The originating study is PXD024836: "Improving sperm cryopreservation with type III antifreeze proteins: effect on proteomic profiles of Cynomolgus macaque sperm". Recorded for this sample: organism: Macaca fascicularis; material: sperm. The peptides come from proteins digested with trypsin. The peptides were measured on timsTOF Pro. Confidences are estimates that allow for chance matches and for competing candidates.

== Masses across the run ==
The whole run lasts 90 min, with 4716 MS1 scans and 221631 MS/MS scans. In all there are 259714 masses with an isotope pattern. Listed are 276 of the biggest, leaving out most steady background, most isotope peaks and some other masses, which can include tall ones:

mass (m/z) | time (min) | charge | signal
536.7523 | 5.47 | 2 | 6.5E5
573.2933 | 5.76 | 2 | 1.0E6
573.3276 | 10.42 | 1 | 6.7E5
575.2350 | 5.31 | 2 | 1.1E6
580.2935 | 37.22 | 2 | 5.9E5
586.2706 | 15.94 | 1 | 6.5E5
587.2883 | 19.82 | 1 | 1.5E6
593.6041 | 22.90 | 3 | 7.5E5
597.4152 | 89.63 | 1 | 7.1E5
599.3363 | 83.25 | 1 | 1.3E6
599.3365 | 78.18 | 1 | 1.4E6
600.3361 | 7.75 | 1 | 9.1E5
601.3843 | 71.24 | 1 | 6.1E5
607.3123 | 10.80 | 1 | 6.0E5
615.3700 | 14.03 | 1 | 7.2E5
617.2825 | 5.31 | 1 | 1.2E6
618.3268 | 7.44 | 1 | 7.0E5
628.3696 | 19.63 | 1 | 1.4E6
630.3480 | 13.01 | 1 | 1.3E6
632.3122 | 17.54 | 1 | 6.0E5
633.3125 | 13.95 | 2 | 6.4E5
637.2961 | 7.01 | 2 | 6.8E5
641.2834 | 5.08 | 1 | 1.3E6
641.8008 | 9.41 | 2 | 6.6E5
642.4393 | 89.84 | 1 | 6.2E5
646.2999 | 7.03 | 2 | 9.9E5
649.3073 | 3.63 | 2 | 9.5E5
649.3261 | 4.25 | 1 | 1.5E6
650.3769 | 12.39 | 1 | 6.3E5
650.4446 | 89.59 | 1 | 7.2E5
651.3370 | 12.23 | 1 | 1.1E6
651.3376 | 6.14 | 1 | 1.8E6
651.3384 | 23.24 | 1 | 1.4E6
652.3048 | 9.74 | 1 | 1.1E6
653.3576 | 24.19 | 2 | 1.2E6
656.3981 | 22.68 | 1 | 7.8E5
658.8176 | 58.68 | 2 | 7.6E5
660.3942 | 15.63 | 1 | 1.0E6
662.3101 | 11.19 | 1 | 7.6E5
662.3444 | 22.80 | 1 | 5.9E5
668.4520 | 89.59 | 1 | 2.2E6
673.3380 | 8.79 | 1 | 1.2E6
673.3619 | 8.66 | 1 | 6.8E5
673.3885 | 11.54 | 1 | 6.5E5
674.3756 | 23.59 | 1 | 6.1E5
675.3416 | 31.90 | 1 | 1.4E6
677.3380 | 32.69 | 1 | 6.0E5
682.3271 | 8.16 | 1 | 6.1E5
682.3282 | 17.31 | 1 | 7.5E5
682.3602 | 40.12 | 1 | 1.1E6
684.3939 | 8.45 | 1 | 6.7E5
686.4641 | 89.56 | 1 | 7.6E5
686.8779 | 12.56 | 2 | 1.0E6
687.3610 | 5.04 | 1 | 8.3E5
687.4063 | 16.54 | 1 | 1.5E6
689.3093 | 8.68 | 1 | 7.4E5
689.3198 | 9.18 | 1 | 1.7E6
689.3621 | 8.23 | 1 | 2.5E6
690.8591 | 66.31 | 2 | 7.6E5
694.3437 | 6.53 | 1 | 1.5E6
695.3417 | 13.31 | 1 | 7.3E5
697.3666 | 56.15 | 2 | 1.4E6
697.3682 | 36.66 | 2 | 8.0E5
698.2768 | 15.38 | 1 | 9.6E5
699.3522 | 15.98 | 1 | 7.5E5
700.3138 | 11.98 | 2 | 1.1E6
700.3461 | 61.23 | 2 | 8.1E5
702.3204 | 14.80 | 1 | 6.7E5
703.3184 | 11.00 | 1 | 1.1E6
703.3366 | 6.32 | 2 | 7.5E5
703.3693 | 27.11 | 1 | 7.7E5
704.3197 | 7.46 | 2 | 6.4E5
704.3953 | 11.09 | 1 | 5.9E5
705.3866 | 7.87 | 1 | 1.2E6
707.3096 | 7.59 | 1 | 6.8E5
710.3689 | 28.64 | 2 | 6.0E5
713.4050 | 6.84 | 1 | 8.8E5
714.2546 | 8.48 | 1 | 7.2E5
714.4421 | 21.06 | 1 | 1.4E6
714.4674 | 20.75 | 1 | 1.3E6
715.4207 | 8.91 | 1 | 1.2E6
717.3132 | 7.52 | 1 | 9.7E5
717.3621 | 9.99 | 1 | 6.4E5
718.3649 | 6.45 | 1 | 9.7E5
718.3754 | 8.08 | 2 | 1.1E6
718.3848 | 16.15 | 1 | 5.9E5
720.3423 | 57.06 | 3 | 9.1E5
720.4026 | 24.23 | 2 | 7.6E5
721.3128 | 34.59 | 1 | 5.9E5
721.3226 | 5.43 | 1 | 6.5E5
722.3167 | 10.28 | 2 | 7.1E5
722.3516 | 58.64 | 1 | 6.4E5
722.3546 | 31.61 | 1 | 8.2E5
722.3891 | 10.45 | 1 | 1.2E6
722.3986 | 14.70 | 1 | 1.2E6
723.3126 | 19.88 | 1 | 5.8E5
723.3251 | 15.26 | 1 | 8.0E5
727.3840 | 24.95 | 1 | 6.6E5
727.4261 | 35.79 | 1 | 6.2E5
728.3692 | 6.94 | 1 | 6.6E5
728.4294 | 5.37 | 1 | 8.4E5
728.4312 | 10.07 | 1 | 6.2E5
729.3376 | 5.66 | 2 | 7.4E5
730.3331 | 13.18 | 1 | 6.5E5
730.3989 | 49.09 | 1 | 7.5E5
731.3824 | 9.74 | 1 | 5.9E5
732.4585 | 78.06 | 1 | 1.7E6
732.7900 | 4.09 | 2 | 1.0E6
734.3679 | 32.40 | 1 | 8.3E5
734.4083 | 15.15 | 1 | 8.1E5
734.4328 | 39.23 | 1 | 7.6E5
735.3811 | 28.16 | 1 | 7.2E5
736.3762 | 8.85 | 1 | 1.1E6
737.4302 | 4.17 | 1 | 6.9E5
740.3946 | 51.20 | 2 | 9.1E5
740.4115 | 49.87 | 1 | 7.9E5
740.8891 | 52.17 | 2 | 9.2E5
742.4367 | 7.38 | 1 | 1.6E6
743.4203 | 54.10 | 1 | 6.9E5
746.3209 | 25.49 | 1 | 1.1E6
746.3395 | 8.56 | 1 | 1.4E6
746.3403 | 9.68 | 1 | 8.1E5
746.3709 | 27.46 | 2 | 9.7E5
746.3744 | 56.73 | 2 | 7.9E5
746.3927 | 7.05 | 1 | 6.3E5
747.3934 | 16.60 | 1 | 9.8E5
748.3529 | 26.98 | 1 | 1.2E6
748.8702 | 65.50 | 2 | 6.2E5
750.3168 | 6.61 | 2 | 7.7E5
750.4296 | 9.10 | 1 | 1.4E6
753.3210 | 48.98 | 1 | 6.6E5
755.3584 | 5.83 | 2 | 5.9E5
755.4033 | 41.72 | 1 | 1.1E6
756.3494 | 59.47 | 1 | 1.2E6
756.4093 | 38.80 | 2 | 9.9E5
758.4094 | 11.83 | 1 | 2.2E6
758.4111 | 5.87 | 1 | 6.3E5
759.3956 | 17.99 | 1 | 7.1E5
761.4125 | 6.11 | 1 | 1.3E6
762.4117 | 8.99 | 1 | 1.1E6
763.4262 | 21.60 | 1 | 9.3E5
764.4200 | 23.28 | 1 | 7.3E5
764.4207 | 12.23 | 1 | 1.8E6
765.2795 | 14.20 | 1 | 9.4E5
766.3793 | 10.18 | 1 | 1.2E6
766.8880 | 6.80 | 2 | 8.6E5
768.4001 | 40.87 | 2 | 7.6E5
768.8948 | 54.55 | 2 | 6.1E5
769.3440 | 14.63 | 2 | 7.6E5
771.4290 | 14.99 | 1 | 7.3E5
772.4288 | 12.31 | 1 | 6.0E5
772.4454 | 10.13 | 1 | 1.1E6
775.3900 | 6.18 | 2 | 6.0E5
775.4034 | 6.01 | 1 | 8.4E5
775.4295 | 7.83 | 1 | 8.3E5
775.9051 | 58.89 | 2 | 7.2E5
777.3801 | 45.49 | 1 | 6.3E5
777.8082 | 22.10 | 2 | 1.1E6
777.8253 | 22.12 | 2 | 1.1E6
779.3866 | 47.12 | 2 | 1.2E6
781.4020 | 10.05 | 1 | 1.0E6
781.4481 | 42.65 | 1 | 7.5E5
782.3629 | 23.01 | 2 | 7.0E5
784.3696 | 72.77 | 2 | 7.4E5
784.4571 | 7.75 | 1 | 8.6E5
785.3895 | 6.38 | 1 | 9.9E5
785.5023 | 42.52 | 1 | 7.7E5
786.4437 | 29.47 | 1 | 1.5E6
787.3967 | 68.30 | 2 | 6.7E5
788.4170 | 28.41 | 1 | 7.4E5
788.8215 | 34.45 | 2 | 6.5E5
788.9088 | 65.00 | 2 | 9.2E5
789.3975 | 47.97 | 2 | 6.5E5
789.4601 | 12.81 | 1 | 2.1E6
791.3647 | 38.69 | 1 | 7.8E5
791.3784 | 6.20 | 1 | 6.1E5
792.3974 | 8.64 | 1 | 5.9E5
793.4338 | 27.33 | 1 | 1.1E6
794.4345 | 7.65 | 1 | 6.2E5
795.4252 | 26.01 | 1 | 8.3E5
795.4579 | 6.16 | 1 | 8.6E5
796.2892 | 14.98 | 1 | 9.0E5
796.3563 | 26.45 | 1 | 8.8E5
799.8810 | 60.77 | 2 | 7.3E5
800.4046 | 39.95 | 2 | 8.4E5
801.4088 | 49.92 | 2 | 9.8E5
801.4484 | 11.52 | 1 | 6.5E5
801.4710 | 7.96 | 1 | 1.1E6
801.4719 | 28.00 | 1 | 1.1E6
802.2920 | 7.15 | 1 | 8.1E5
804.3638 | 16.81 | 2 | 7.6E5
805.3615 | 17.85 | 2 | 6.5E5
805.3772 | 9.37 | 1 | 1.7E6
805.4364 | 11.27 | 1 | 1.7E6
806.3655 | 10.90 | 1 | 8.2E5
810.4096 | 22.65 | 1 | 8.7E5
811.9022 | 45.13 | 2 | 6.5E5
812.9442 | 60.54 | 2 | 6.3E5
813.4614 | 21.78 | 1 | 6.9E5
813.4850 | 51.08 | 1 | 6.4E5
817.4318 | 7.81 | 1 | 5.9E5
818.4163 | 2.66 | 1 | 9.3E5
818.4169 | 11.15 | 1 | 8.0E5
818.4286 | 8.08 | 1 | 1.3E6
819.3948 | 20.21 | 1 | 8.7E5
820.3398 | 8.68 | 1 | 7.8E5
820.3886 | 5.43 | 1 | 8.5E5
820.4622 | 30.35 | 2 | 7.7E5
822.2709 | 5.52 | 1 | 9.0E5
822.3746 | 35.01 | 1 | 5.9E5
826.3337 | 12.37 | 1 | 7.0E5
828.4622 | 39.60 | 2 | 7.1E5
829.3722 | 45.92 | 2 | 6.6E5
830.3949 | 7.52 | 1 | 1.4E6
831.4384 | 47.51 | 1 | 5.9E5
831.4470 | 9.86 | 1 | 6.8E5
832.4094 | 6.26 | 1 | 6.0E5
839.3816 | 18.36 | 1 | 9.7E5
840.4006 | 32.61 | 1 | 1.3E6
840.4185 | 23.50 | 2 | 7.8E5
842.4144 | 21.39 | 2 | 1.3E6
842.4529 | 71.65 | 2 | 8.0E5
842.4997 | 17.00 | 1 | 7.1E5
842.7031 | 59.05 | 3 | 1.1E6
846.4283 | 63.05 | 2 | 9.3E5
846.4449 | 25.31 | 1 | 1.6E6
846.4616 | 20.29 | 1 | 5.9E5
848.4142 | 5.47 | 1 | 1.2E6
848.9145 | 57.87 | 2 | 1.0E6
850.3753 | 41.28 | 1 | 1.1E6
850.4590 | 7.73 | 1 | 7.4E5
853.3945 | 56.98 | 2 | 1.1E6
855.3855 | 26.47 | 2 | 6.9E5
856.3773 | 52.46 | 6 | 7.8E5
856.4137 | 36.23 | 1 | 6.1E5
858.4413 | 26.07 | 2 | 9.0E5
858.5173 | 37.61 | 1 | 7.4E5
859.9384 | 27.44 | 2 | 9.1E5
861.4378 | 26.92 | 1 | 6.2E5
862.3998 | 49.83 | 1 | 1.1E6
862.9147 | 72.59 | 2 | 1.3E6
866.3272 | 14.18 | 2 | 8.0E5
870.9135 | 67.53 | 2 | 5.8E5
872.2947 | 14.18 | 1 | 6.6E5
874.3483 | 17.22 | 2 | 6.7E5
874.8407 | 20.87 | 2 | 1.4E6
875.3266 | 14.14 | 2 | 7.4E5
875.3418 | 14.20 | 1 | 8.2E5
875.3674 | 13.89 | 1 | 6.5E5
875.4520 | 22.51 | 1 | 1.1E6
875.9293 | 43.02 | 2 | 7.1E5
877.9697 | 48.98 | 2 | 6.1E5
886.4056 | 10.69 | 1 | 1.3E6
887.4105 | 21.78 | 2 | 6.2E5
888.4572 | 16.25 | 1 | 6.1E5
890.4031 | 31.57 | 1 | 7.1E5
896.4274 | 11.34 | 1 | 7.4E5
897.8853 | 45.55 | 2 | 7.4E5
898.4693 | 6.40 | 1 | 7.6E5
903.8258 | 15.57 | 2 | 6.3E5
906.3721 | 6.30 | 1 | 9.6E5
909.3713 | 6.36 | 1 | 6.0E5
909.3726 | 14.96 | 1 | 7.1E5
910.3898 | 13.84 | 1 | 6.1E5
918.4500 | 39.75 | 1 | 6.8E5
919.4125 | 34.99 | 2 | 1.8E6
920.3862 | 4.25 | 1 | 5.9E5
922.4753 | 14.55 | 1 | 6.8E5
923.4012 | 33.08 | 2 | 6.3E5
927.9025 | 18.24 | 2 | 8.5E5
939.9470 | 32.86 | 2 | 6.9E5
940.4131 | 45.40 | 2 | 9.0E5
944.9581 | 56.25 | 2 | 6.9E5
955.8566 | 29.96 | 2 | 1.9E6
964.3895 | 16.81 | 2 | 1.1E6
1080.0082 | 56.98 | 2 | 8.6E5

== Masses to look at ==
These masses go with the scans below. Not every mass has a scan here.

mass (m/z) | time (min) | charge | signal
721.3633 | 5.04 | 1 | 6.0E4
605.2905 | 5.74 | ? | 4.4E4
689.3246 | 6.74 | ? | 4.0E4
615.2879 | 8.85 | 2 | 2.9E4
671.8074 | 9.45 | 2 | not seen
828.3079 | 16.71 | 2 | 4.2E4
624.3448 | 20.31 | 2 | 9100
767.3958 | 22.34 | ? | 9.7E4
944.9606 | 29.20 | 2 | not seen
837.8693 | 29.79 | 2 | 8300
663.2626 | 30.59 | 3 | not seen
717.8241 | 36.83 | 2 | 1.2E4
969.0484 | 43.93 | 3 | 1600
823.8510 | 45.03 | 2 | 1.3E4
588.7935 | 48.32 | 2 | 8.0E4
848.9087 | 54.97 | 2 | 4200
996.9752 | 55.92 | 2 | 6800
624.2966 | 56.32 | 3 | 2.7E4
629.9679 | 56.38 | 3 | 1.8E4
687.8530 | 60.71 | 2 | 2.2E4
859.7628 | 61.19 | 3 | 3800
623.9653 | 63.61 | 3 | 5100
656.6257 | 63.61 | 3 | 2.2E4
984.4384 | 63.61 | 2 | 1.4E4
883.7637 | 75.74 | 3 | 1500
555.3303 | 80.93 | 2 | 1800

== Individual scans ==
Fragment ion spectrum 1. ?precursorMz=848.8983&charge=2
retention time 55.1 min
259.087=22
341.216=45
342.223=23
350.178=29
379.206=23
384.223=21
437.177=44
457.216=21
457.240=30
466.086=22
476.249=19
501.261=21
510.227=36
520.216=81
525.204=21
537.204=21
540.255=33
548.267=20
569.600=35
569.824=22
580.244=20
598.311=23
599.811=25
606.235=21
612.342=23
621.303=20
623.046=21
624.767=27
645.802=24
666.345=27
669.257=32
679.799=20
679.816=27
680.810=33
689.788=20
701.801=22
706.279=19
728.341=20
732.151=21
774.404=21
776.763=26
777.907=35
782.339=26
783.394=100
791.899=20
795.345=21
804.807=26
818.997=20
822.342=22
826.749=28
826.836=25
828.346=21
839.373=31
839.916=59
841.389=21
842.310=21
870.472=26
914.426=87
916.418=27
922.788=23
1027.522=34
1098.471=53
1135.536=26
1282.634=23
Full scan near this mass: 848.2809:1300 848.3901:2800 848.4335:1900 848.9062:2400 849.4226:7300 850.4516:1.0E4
Rank 1: SYWTMLMGQQEPPK selected as M+1 [low]
Fragment annotation:
y3 341.216
b3 437.177
b4-18 520.216
y5 598.311
y11-18^2 621.303
b5 669.257
b6 782.339
y7 783.394
parent-18^2 839.373
y8 914.426
y9 1027.522
b9 1098.471

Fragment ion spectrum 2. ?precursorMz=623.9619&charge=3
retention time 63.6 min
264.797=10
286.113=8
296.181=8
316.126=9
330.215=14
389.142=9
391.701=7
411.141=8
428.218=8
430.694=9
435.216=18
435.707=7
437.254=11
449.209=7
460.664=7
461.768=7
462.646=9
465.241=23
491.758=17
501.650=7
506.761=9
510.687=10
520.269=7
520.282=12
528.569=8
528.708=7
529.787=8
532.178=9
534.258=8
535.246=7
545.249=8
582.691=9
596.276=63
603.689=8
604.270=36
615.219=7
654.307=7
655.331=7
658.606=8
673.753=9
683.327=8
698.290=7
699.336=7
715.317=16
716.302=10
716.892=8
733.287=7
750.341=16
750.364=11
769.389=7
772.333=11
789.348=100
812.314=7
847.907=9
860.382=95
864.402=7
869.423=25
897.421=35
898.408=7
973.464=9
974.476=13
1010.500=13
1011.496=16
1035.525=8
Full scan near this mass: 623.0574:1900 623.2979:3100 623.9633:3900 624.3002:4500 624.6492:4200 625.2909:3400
Rank 1: DVLHMPGFLAGQC[+57.0215]DLS[-18.0106]K [very low]; or DVLHMPGFLAGQC[+57.0215]D[-18.0106]LSK [very low]
Fragment annotation, taking the likeliest candidate:
internal C[+57.0215]DL 389.142
y8^2 430.694
b8^2 449.209
b4 465.241
b5 596.276
y5 604.270
b7 750.341
y7 789.348
y8 860.382
y16-17^2 869.423
b8 897.421
y9 973.464
b9 1010.500
b9 isotope 1011.496

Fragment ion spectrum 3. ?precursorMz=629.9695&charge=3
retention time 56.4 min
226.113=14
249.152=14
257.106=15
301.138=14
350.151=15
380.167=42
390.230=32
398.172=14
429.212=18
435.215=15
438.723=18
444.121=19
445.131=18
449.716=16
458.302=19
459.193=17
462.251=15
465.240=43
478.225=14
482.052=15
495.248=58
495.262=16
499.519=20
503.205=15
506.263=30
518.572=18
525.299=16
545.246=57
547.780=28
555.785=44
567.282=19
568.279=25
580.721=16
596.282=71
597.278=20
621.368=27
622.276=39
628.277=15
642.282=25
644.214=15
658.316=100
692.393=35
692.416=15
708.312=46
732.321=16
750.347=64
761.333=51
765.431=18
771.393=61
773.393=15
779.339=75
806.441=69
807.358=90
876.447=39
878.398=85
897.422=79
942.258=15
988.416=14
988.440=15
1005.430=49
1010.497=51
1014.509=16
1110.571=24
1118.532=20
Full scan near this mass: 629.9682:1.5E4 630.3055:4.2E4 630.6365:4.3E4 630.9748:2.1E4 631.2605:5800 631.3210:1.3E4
Rank 1: DVLHMPGFLAGQC[+57.0215]DLSK [high]
Fragment annotation:
y4 462.251
b4 465.240
b5 596.282
y5 622.276
y6-18 732.321
b7 750.347
y7 807.358
y8 878.398
b8 897.422
b9 1010.497
Another precursor seems to contribute: HPYFYAPELLYYANK, 3+, precursor 630.31. Ions: y4 495.248, b4 545.246, y5 658.316, y6 771.393, b6 779.339, b8 1005.430, y9 1110.571

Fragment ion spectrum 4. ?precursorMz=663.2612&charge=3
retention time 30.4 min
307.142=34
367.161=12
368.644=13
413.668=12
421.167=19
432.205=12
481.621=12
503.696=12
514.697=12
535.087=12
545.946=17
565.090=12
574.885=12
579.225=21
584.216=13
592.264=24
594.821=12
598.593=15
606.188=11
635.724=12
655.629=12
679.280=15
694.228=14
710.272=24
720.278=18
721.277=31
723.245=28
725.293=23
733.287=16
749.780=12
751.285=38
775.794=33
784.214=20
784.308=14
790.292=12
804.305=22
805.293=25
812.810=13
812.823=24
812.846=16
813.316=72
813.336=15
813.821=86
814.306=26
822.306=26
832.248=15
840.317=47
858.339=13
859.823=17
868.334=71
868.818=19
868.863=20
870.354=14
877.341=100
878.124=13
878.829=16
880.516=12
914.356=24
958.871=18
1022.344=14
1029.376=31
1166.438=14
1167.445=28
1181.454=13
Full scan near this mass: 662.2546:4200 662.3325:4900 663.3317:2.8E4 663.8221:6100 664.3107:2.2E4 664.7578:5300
Rank 1: AYEGQSWHDYC[+57.0215]FHC[+57.0215]K [high]
Fragment annotation:
y2 307.142
b4 421.167
y10^2 720.278
y5 751.285
y11-17^2 775.794
y11^2 784.308
y12-17^2 804.305
y12^2 812.823
y13-18^2 868.334
y13-17^2 868.818
y13^2 877.341
y6 914.356
y14^2 958.871
y7 1029.376
y8 1166.438

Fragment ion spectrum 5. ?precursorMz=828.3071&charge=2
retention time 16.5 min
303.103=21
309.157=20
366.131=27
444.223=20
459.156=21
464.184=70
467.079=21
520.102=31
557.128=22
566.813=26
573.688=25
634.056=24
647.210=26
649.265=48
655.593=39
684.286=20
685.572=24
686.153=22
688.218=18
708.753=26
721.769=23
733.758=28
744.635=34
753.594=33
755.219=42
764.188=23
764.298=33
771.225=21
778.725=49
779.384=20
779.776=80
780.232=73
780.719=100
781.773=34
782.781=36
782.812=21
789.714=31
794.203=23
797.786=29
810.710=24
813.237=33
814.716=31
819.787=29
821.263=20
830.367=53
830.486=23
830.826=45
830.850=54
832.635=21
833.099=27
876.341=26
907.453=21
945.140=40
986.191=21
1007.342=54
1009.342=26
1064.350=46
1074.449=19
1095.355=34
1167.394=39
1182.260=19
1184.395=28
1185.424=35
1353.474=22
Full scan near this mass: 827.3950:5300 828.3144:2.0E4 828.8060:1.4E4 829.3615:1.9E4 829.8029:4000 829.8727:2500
Rank 1: PPNYC[+57.0215]EMDGQC[+57.0215]ER [high]
Fragment annotation:
b3 309.157
y3 464.184
y5 649.265
y6 764.298
y12^2 779.776
parent-17^2 819.787
b8 1007.342
b9 1064.350
y9 1184.395

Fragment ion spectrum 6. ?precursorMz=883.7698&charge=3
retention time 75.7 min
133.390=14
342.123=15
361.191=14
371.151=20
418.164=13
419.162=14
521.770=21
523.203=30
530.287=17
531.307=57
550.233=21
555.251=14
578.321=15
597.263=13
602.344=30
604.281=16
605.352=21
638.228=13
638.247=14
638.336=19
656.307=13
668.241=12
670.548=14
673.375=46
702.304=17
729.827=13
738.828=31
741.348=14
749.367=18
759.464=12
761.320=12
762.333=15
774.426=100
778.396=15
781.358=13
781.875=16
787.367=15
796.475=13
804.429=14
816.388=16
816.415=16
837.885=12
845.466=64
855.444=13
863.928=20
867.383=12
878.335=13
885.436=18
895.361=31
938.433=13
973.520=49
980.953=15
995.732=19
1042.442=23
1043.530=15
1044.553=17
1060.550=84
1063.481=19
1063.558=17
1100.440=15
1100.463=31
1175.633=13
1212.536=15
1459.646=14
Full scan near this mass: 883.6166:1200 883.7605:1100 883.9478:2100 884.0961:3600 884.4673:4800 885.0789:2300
Rank 1: NASYSDSGLFGIYTISQATAAGDVIK [fairly high]
Fragment annotation:
b4-18 418.164
y11-18^2 521.770
b5 523.203
y5 531.307
y12-18^2 578.321
y6 602.344
b6 638.228
y7 673.375
y8 774.426
y16^2 804.429
y9 845.466
b9-17 878.335
b9 895.361
y10 973.520
b10 1042.442
y11-17 1043.530
y11 1060.550
b12 1212.536

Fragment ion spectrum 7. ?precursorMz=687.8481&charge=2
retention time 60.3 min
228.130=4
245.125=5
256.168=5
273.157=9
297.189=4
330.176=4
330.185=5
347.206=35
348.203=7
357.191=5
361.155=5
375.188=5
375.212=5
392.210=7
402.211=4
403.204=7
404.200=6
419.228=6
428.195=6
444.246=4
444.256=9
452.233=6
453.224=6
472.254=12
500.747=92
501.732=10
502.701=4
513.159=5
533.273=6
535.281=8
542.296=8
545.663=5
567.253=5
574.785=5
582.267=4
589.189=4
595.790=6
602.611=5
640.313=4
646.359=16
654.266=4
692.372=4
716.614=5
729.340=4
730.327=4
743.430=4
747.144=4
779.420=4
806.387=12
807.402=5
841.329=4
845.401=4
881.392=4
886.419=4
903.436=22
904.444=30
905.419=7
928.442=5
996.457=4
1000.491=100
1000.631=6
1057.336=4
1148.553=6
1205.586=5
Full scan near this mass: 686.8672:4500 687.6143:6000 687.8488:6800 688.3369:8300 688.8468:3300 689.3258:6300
Rank 1: GLGFPPC[+57.0215]LGGPFR [high]
Fragment annotation:
b3 228.130
internal FP 245.125
b4-18 357.191
y3-17 402.211
y3 419.228
a5 444.256
y8^2 452.233
b5 472.254
y9^2 500.747
y5 533.273
internal PPC[+57.0215]LGG 582.267
y6 646.359
b7 729.340
y7 806.387
y8-17 886.419
y8 903.436
y9 1000.491

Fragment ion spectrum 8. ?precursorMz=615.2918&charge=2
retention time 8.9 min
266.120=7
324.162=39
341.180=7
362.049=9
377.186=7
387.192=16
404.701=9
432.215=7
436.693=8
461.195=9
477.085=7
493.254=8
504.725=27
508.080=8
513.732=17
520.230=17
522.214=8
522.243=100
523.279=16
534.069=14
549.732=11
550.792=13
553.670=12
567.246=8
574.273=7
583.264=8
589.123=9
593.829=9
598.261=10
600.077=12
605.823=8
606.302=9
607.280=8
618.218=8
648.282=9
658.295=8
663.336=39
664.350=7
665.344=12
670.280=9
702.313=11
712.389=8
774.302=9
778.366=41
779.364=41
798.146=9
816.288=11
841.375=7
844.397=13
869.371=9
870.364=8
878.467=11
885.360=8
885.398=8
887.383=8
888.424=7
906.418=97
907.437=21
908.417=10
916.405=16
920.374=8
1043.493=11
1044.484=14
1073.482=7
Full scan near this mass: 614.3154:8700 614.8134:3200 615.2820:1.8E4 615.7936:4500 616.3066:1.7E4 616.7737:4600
Rank 1: SVHQDYLPDR [high]
Fragment annotation:
internal HQ 266.120
b3 324.162
y3 387.192
y8-17^2 513.732
internal QDYL 520.230
y8^2 522.243
b5 567.246
y5 663.336
y6 778.366
y7-18 888.424
y7 906.418
y8 1043.493

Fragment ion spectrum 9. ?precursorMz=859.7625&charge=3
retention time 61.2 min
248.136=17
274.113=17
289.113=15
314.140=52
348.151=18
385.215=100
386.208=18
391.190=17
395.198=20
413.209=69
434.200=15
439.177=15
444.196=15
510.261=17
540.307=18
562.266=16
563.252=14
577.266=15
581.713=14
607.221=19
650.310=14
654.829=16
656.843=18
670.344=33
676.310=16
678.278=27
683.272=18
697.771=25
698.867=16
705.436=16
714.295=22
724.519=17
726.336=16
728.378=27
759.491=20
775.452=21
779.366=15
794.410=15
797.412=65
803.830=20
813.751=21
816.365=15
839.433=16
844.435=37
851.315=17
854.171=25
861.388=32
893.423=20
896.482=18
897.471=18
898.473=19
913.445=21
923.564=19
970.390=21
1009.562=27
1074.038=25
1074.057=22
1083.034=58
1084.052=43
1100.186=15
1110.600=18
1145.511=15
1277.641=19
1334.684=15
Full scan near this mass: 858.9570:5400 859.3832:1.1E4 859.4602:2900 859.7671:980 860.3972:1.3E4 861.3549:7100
Rank 1: AGGAGVPAFYTPTGYGTLVQEGGS[-18.0106]PIK [very low]
Fragment annotation:
b5 314.140
a6 385.215
b6-18 395.198
b6 413.209
b7 510.261
y6 540.307
y13-18^2 656.843
b9 728.378
y8 797.412
y9 896.482
y10 1009.562
y21-18^2 1074.038
y21^2 1083.034
y11 1110.600

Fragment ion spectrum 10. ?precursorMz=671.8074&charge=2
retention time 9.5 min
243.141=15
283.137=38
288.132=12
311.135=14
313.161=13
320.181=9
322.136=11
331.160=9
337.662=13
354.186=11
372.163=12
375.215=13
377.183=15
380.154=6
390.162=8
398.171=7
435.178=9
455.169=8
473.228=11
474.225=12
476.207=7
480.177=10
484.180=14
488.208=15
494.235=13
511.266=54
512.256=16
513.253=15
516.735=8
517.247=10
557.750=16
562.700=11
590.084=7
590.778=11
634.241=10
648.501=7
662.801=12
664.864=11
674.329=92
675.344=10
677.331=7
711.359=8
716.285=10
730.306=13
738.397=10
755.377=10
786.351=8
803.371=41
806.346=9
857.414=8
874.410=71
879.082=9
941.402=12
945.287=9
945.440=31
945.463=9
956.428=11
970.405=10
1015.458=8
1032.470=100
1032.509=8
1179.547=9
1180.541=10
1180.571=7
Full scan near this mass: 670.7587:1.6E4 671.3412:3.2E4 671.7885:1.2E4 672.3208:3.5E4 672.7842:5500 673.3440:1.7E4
Rank 1: YFSAAEYHAQR [high]
Fragment annotation:
a2 283.137
b2 311.135
internal YHA 372.163
b3-18 380.154
b3 398.171
y8^2 473.228
b8-18^2 476.207
y4-17 494.235
y4 511.266
y9^2 516.735
parent-18^2 662.801
y5 674.329
y6-17 786.351
y6 803.371
y7 874.410
y8 945.463
y9-17 1015.458
y9 1032.470
y10 1179.547
y10 isotope 1180.541

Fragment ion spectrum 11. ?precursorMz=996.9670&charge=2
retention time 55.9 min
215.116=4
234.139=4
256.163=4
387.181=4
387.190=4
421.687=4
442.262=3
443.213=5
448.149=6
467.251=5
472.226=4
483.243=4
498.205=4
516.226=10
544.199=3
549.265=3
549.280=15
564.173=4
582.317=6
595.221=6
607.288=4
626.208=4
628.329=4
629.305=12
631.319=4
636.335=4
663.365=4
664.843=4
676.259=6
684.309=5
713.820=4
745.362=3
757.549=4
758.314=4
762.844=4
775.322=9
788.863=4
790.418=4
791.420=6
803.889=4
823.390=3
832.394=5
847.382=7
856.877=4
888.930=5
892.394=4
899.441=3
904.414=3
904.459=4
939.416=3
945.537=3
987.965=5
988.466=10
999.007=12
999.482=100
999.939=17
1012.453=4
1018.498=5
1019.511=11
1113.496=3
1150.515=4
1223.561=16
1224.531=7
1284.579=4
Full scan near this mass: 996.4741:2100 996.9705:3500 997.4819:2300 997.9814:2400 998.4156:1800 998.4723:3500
Rank 1: DTLGELNTMNNQLSDLSK [high]
Fragment annotation:
y2 234.139
b4 387.181
b5-18 498.205
b5 516.226
y5 549.280
b6 629.305
y7 790.418
y14^2 803.889
y15-18^2 823.390
y15^2 832.394
y16^2 888.930
y8 904.459
parent-18^2 987.965
parent-17^2 988.466
y9 1018.498

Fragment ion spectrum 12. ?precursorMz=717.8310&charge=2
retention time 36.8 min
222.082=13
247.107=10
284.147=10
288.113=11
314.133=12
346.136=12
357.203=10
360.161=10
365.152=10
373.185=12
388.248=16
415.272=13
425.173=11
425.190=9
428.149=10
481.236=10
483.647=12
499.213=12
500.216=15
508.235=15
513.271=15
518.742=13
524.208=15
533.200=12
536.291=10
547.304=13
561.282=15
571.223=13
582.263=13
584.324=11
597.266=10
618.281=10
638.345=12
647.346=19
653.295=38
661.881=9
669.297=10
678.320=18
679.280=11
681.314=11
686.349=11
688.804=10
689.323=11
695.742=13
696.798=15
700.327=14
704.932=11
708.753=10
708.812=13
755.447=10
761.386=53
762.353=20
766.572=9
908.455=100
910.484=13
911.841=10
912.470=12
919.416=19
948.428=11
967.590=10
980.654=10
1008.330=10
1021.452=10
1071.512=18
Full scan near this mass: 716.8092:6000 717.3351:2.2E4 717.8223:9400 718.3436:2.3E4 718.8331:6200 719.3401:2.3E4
Rank 1: AEYYFNC[+57.0215]VIQK [fairly high]
Fragment annotation:
b3-18 346.136
y5 647.346
y6 761.386
y7 908.455
y8 1071.512

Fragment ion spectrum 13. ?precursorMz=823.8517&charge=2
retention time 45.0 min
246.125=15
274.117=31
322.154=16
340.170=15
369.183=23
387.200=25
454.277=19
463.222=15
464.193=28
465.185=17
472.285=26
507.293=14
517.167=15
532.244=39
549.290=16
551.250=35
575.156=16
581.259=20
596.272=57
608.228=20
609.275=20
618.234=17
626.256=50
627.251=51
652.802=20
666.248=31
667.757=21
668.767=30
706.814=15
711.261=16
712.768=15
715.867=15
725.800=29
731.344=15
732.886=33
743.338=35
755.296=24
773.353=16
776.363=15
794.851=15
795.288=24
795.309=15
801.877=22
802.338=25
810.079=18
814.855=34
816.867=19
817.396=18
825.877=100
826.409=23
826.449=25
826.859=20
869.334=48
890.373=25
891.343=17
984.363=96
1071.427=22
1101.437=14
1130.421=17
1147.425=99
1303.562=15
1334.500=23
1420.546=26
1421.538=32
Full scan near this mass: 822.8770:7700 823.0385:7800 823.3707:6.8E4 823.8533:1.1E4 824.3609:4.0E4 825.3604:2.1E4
Rank 1: LISWYDNEYGYSH [high]
Fragment annotation:
internal ISW 387.200
y5 626.256
y6 755.296
parent-18^2 814.855
y7 869.334
y8 984.363
y9 1147.425
y11 1420.546
y11 isotope 1421.538

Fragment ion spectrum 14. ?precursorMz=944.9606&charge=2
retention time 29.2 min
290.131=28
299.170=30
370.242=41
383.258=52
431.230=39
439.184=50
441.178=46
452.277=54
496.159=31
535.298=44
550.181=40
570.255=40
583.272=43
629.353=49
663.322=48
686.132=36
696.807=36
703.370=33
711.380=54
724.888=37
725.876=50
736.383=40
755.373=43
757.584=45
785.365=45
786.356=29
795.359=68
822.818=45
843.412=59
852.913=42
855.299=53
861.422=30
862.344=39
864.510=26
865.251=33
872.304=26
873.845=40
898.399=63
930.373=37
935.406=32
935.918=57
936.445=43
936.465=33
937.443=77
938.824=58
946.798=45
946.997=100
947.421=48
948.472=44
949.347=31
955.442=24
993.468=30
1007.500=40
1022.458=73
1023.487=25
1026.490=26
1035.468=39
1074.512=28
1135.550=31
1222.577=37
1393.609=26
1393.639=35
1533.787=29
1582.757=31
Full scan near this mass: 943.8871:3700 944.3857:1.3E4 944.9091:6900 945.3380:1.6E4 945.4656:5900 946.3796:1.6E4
Rank 1: M[+15.9949]AHRC[+57.0215]LLLWSRGGC[+57.0215]R [very low]; or GQLVVDNHEISVYQC[+57.0215]K [very low]
Fragment annotation, taking the likeliest candidate:
b6 785.365
parent-17^2 936.445
y12 1533.787

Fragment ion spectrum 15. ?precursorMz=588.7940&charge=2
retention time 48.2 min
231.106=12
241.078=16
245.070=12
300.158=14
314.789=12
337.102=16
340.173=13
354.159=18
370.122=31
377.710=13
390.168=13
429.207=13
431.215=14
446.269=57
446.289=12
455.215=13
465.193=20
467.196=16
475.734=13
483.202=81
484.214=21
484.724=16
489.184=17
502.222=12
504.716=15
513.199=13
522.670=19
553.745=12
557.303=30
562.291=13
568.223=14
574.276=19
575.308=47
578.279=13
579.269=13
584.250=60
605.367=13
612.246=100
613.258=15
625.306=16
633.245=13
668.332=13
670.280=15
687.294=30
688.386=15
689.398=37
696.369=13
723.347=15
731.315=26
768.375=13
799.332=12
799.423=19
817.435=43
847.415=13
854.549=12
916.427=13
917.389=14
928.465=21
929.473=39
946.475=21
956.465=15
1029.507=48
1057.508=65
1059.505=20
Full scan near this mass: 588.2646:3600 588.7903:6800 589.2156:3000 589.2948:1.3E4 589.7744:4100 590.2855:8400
Rank 1: not identified

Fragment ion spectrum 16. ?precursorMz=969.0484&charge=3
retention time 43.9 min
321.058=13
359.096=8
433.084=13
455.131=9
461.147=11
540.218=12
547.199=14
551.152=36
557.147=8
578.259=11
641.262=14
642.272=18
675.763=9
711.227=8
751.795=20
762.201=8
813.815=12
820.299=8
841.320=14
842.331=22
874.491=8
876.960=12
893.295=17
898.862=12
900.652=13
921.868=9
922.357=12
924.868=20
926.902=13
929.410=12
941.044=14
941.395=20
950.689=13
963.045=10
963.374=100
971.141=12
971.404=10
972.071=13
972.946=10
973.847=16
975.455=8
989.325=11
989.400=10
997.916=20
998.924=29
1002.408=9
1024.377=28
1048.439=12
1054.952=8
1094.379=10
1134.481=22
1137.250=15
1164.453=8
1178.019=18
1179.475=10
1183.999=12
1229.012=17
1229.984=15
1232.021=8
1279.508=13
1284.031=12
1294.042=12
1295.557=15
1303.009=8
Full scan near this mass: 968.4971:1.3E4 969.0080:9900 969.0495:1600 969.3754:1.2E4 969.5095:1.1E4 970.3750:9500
Rank 1: C[+57.0215]C[+57.0215]ETSC[+57.0215]ILSLGSVC[+57.0215]NTGLC[+57.0215]C[+57.0215]HEC[+57.0215]K [fairly high]
Fragment annotation:
b2 321.058
b4 551.152
y14^2 841.320
y6 893.295
y16^2 941.395
parent-18^3 963.045
parent-17^3 963.374
y17-17^2 989.400
y17^2 997.916
b8 1024.377
y19^2 1134.481
y9 1164.453
y22-18^2 1284.031

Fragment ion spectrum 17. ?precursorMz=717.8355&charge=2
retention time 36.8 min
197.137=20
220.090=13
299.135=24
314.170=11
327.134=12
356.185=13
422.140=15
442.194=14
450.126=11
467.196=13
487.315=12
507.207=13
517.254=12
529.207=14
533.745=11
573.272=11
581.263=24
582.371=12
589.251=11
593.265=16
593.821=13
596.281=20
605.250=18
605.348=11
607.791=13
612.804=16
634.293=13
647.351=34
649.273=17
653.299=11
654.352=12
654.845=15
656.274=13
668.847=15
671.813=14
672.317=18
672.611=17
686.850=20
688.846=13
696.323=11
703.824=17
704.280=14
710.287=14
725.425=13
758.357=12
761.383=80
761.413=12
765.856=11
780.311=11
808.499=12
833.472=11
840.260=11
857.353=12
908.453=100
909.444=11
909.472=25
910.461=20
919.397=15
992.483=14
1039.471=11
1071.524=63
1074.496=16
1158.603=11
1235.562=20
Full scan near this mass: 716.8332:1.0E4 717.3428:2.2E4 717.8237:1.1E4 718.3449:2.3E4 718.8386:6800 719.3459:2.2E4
The same precursor as scan 12 and at about the same time. The peaks in common include scan 12's y5, y6, y7 and y8.
Rank 1: AEYYFNC[+57.0215]VIQK [high]
Fragment annotation:
y4 487.315
y5 647.351
b5-18 656.274
y6 761.383
y7 908.453
y8 1071.524

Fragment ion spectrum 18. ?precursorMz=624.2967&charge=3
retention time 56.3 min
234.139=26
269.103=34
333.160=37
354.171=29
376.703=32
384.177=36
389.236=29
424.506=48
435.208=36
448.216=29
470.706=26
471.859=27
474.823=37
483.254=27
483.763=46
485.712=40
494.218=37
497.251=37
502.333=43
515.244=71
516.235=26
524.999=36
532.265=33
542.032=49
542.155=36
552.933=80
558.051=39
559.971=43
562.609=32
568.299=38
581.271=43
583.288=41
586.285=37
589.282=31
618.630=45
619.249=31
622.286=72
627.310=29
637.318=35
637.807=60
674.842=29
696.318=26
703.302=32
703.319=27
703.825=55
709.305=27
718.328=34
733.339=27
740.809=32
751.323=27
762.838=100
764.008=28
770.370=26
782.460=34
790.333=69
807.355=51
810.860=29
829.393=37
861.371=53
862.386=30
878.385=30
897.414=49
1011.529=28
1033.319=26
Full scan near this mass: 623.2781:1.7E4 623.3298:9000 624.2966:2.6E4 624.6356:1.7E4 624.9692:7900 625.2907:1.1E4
Rank 1: not identified

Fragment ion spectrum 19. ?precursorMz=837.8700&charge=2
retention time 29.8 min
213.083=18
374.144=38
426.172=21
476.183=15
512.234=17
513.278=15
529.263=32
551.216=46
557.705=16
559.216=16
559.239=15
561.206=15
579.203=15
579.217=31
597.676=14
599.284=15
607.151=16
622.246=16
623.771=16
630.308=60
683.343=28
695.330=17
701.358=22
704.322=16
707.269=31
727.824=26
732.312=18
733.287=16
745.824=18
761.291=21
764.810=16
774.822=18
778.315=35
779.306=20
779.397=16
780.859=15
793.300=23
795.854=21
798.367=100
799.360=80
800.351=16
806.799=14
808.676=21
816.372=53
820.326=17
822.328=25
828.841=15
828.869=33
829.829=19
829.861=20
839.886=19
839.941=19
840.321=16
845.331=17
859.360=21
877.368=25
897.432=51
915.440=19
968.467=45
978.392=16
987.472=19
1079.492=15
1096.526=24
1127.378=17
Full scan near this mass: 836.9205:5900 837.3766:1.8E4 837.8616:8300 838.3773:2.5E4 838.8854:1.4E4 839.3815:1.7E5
Rank 1: GYDGWQAVD[-18.0106]ATPQER [medium]; or GYDGWQAVDAT[-18.0106]PQER [very low]
Fragment annotation, taking the likeliest candidate:
y4-17 512.234
y4 529.263
a5 551.216
b5-18 561.206
b5 579.217
y5 630.308
y6-18 683.343
y6 701.358
b6 707.269
y13^2 727.824
b7-17 761.291
b7 778.315
y7 798.367
y14-18^2 800.351
parent-18^2 828.869
b8-18 859.360
b8 877.368
y8 897.432
y9 968.467
y10-17 1079.492
y10 1096.526

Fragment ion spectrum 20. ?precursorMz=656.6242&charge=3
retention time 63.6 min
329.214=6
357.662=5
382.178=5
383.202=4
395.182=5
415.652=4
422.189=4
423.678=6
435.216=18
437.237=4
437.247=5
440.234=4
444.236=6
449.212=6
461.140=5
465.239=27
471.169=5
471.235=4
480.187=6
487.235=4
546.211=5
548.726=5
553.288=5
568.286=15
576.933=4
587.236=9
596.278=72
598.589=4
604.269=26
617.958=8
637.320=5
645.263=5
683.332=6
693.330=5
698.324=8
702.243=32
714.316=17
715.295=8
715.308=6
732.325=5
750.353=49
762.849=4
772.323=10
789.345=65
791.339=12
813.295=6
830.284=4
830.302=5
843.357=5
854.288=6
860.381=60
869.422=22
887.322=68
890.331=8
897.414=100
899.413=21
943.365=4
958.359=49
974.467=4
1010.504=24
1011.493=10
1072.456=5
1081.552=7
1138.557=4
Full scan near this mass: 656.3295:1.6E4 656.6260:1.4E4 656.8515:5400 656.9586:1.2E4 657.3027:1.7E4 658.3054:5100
Compared with scan 3, this peptide measures about 79.96 Da heavier. Recurring here: scan 3's b4, b5, b7, b8 and b9. Shifted by that mass: scan 3's y5 to 702.243, y7 to 887.322, y8 to 958.359.
Rank 1: DVLHMPGFLAGQC[+57.0215]DLS[+79.9663]K [fairly high]
Fragment annotation:
y3-98 329.214
y7-98^2 395.182
y6^2 415.652
a4 437.247
y4-98 444.236
b8^2 449.212
internal GQC[+57.0215]D 461.140
b4 465.239
y8-17^2 471.169
y9-98^2 487.235
a5 568.286
b5 596.278
y5-98 604.269
b6 693.330
y5 702.243
y6-98 732.325
b7 750.353
y7-98 789.345
y6 830.302
y8-98 860.381
a8 869.422
y7 887.322
b8 897.414
y8 958.359
b9 1010.504
b11 1138.557

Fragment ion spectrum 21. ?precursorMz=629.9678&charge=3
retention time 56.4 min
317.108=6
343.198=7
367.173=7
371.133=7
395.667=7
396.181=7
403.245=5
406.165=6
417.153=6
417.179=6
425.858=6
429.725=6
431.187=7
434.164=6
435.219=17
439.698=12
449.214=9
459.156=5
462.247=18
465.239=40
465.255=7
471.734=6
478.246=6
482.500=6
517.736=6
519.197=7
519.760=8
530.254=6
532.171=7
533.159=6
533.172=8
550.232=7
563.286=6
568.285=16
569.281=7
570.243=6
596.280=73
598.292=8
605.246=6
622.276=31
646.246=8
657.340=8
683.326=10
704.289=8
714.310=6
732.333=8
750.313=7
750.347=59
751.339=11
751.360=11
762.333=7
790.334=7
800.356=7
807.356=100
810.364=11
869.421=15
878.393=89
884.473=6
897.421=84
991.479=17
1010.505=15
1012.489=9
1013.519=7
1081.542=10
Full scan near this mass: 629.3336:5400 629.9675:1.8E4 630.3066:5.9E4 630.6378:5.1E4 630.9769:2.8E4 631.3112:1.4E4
The same precursor as scan 3 and at about the same time. Recurring here: that scan's b5, b7, b8, b9, y4, y5, y7 and y8.
Rank 1: DVLHMPGFLAGQC[+57.0215]DLSK [high]
Fragment annotation:
y7-17^2 395.667
internal AGQC[+57.0215] 417.153
y8-17^2 431.187
y8^2 439.698
b8^2 449.214
y4 462.247
b4 465.239
a5 568.285
b5 596.280
y11^2 598.292
y5-17 605.246
y5 622.276
y6-18 732.333
b7 750.347
b14-18^2 762.333
y7-17 790.334
y7 807.356
a8 869.421
y8 878.393
b8 897.421
y9 991.479
b9 1010.505
b10 1081.542

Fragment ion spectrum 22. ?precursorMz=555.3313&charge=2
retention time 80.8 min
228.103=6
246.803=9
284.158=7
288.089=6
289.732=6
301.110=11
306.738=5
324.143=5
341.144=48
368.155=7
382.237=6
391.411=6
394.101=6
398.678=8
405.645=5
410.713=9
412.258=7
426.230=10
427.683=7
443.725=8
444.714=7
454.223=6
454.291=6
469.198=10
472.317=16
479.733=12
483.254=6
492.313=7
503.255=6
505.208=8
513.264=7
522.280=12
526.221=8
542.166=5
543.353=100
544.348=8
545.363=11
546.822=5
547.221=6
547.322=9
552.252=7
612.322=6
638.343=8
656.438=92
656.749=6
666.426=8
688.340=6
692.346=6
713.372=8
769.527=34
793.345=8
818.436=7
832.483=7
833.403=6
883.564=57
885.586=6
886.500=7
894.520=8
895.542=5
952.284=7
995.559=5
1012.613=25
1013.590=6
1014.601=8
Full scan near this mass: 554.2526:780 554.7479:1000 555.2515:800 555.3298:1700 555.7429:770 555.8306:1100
Rank 1: PENLIAALLR [high]
Fragment annotation:
b3 341.144
a4 426.230
b4 454.223
y4 472.317
y5 543.353
parent-17^2 546.822
b6 638.343
y6 656.438
b7-17 692.346
y7 769.527
y8 883.564
y9-17 995.559
y9 1012.613

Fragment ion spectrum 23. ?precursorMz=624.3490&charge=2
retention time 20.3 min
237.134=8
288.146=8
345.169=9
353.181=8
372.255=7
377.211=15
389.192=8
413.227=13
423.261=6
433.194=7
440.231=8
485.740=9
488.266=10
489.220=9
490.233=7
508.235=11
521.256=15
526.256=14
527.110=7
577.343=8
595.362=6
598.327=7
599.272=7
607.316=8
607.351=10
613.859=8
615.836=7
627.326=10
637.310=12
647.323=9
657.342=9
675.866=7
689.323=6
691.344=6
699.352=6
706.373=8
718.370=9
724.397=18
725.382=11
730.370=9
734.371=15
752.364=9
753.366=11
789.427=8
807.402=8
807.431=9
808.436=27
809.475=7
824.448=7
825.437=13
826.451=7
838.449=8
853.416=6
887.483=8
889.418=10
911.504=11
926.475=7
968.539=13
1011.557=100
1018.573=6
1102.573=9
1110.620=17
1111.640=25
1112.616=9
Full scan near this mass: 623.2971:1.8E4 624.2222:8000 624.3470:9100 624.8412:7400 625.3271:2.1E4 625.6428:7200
Rank 1: HVTTSVVTYLK [high]
Fragment annotation:
b2 237.134
b8^2 413.227
y3 423.261
b5 526.256
b6-18 607.316
parent-17^2 615.836
b7 724.397
b8-18 807.431
y7 809.475
b8 825.437
y9 1011.557
y10 1110.620

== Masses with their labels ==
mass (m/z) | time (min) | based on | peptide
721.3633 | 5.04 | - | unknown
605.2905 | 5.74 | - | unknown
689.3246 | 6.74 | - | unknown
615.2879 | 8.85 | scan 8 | SVHQDYLPDR
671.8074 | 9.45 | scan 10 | YFSAAEYHAQR
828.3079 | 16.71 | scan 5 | PPNYC[+57.0215]EMDGQC[+57.0215]ER
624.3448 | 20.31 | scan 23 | HVTTSVVTYLK
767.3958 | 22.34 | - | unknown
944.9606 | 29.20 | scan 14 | M[+15.9949]AHRC[+57.0215]LLLWSRGGC[+57.0215]R (only a guess)
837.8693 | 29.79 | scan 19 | GYDGWQAVD[-18.0106]ATPQER (site uncertain)
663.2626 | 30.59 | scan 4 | AYEGQSWHDYC[+57.0215]FHC[+57.0215]K
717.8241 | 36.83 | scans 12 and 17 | AEYYFNC[+57.0215]VIQK
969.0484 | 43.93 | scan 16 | C[+57.0215]C[+57.0215]ETSC[+57.0215]ILSLGSVC[+57.0215]NTGLC[+57.0215]C[+57.0215]HEC[+57.0215]K
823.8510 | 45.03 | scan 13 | LISWYDNEYGYSH
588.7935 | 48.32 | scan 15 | unknown
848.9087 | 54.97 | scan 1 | SYWTMLMGQQEPPK selected as M+1 (uncertain)
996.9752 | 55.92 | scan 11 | DTLGELNTMNNQLSDLSK
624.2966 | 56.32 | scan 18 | unknown
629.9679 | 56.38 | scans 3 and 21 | DVLHMPGFLAGQC[+57.0215]DLSK
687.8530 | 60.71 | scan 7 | GLGFPPC[+57.0215]LGGPFR
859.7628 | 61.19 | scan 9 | AGGAGVPAFYTPTGYGTLVQEGGS[-18.0106]PIK (only a guess)
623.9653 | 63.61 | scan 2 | DVLHMPGFLAGQC[+57.0215]DLS[-18.0106]K (only a guess)
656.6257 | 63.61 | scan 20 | DVLHMPGFLAGQC[+57.0215]DLS[+79.9663]K
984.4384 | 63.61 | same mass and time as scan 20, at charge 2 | DVLHMPGFLAGQC[+57.0215]DLS[+79.9663]K
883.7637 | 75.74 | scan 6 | NASYSDSGLFGIYTISQATAAGDVIK
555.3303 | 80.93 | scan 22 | PENLIAALLR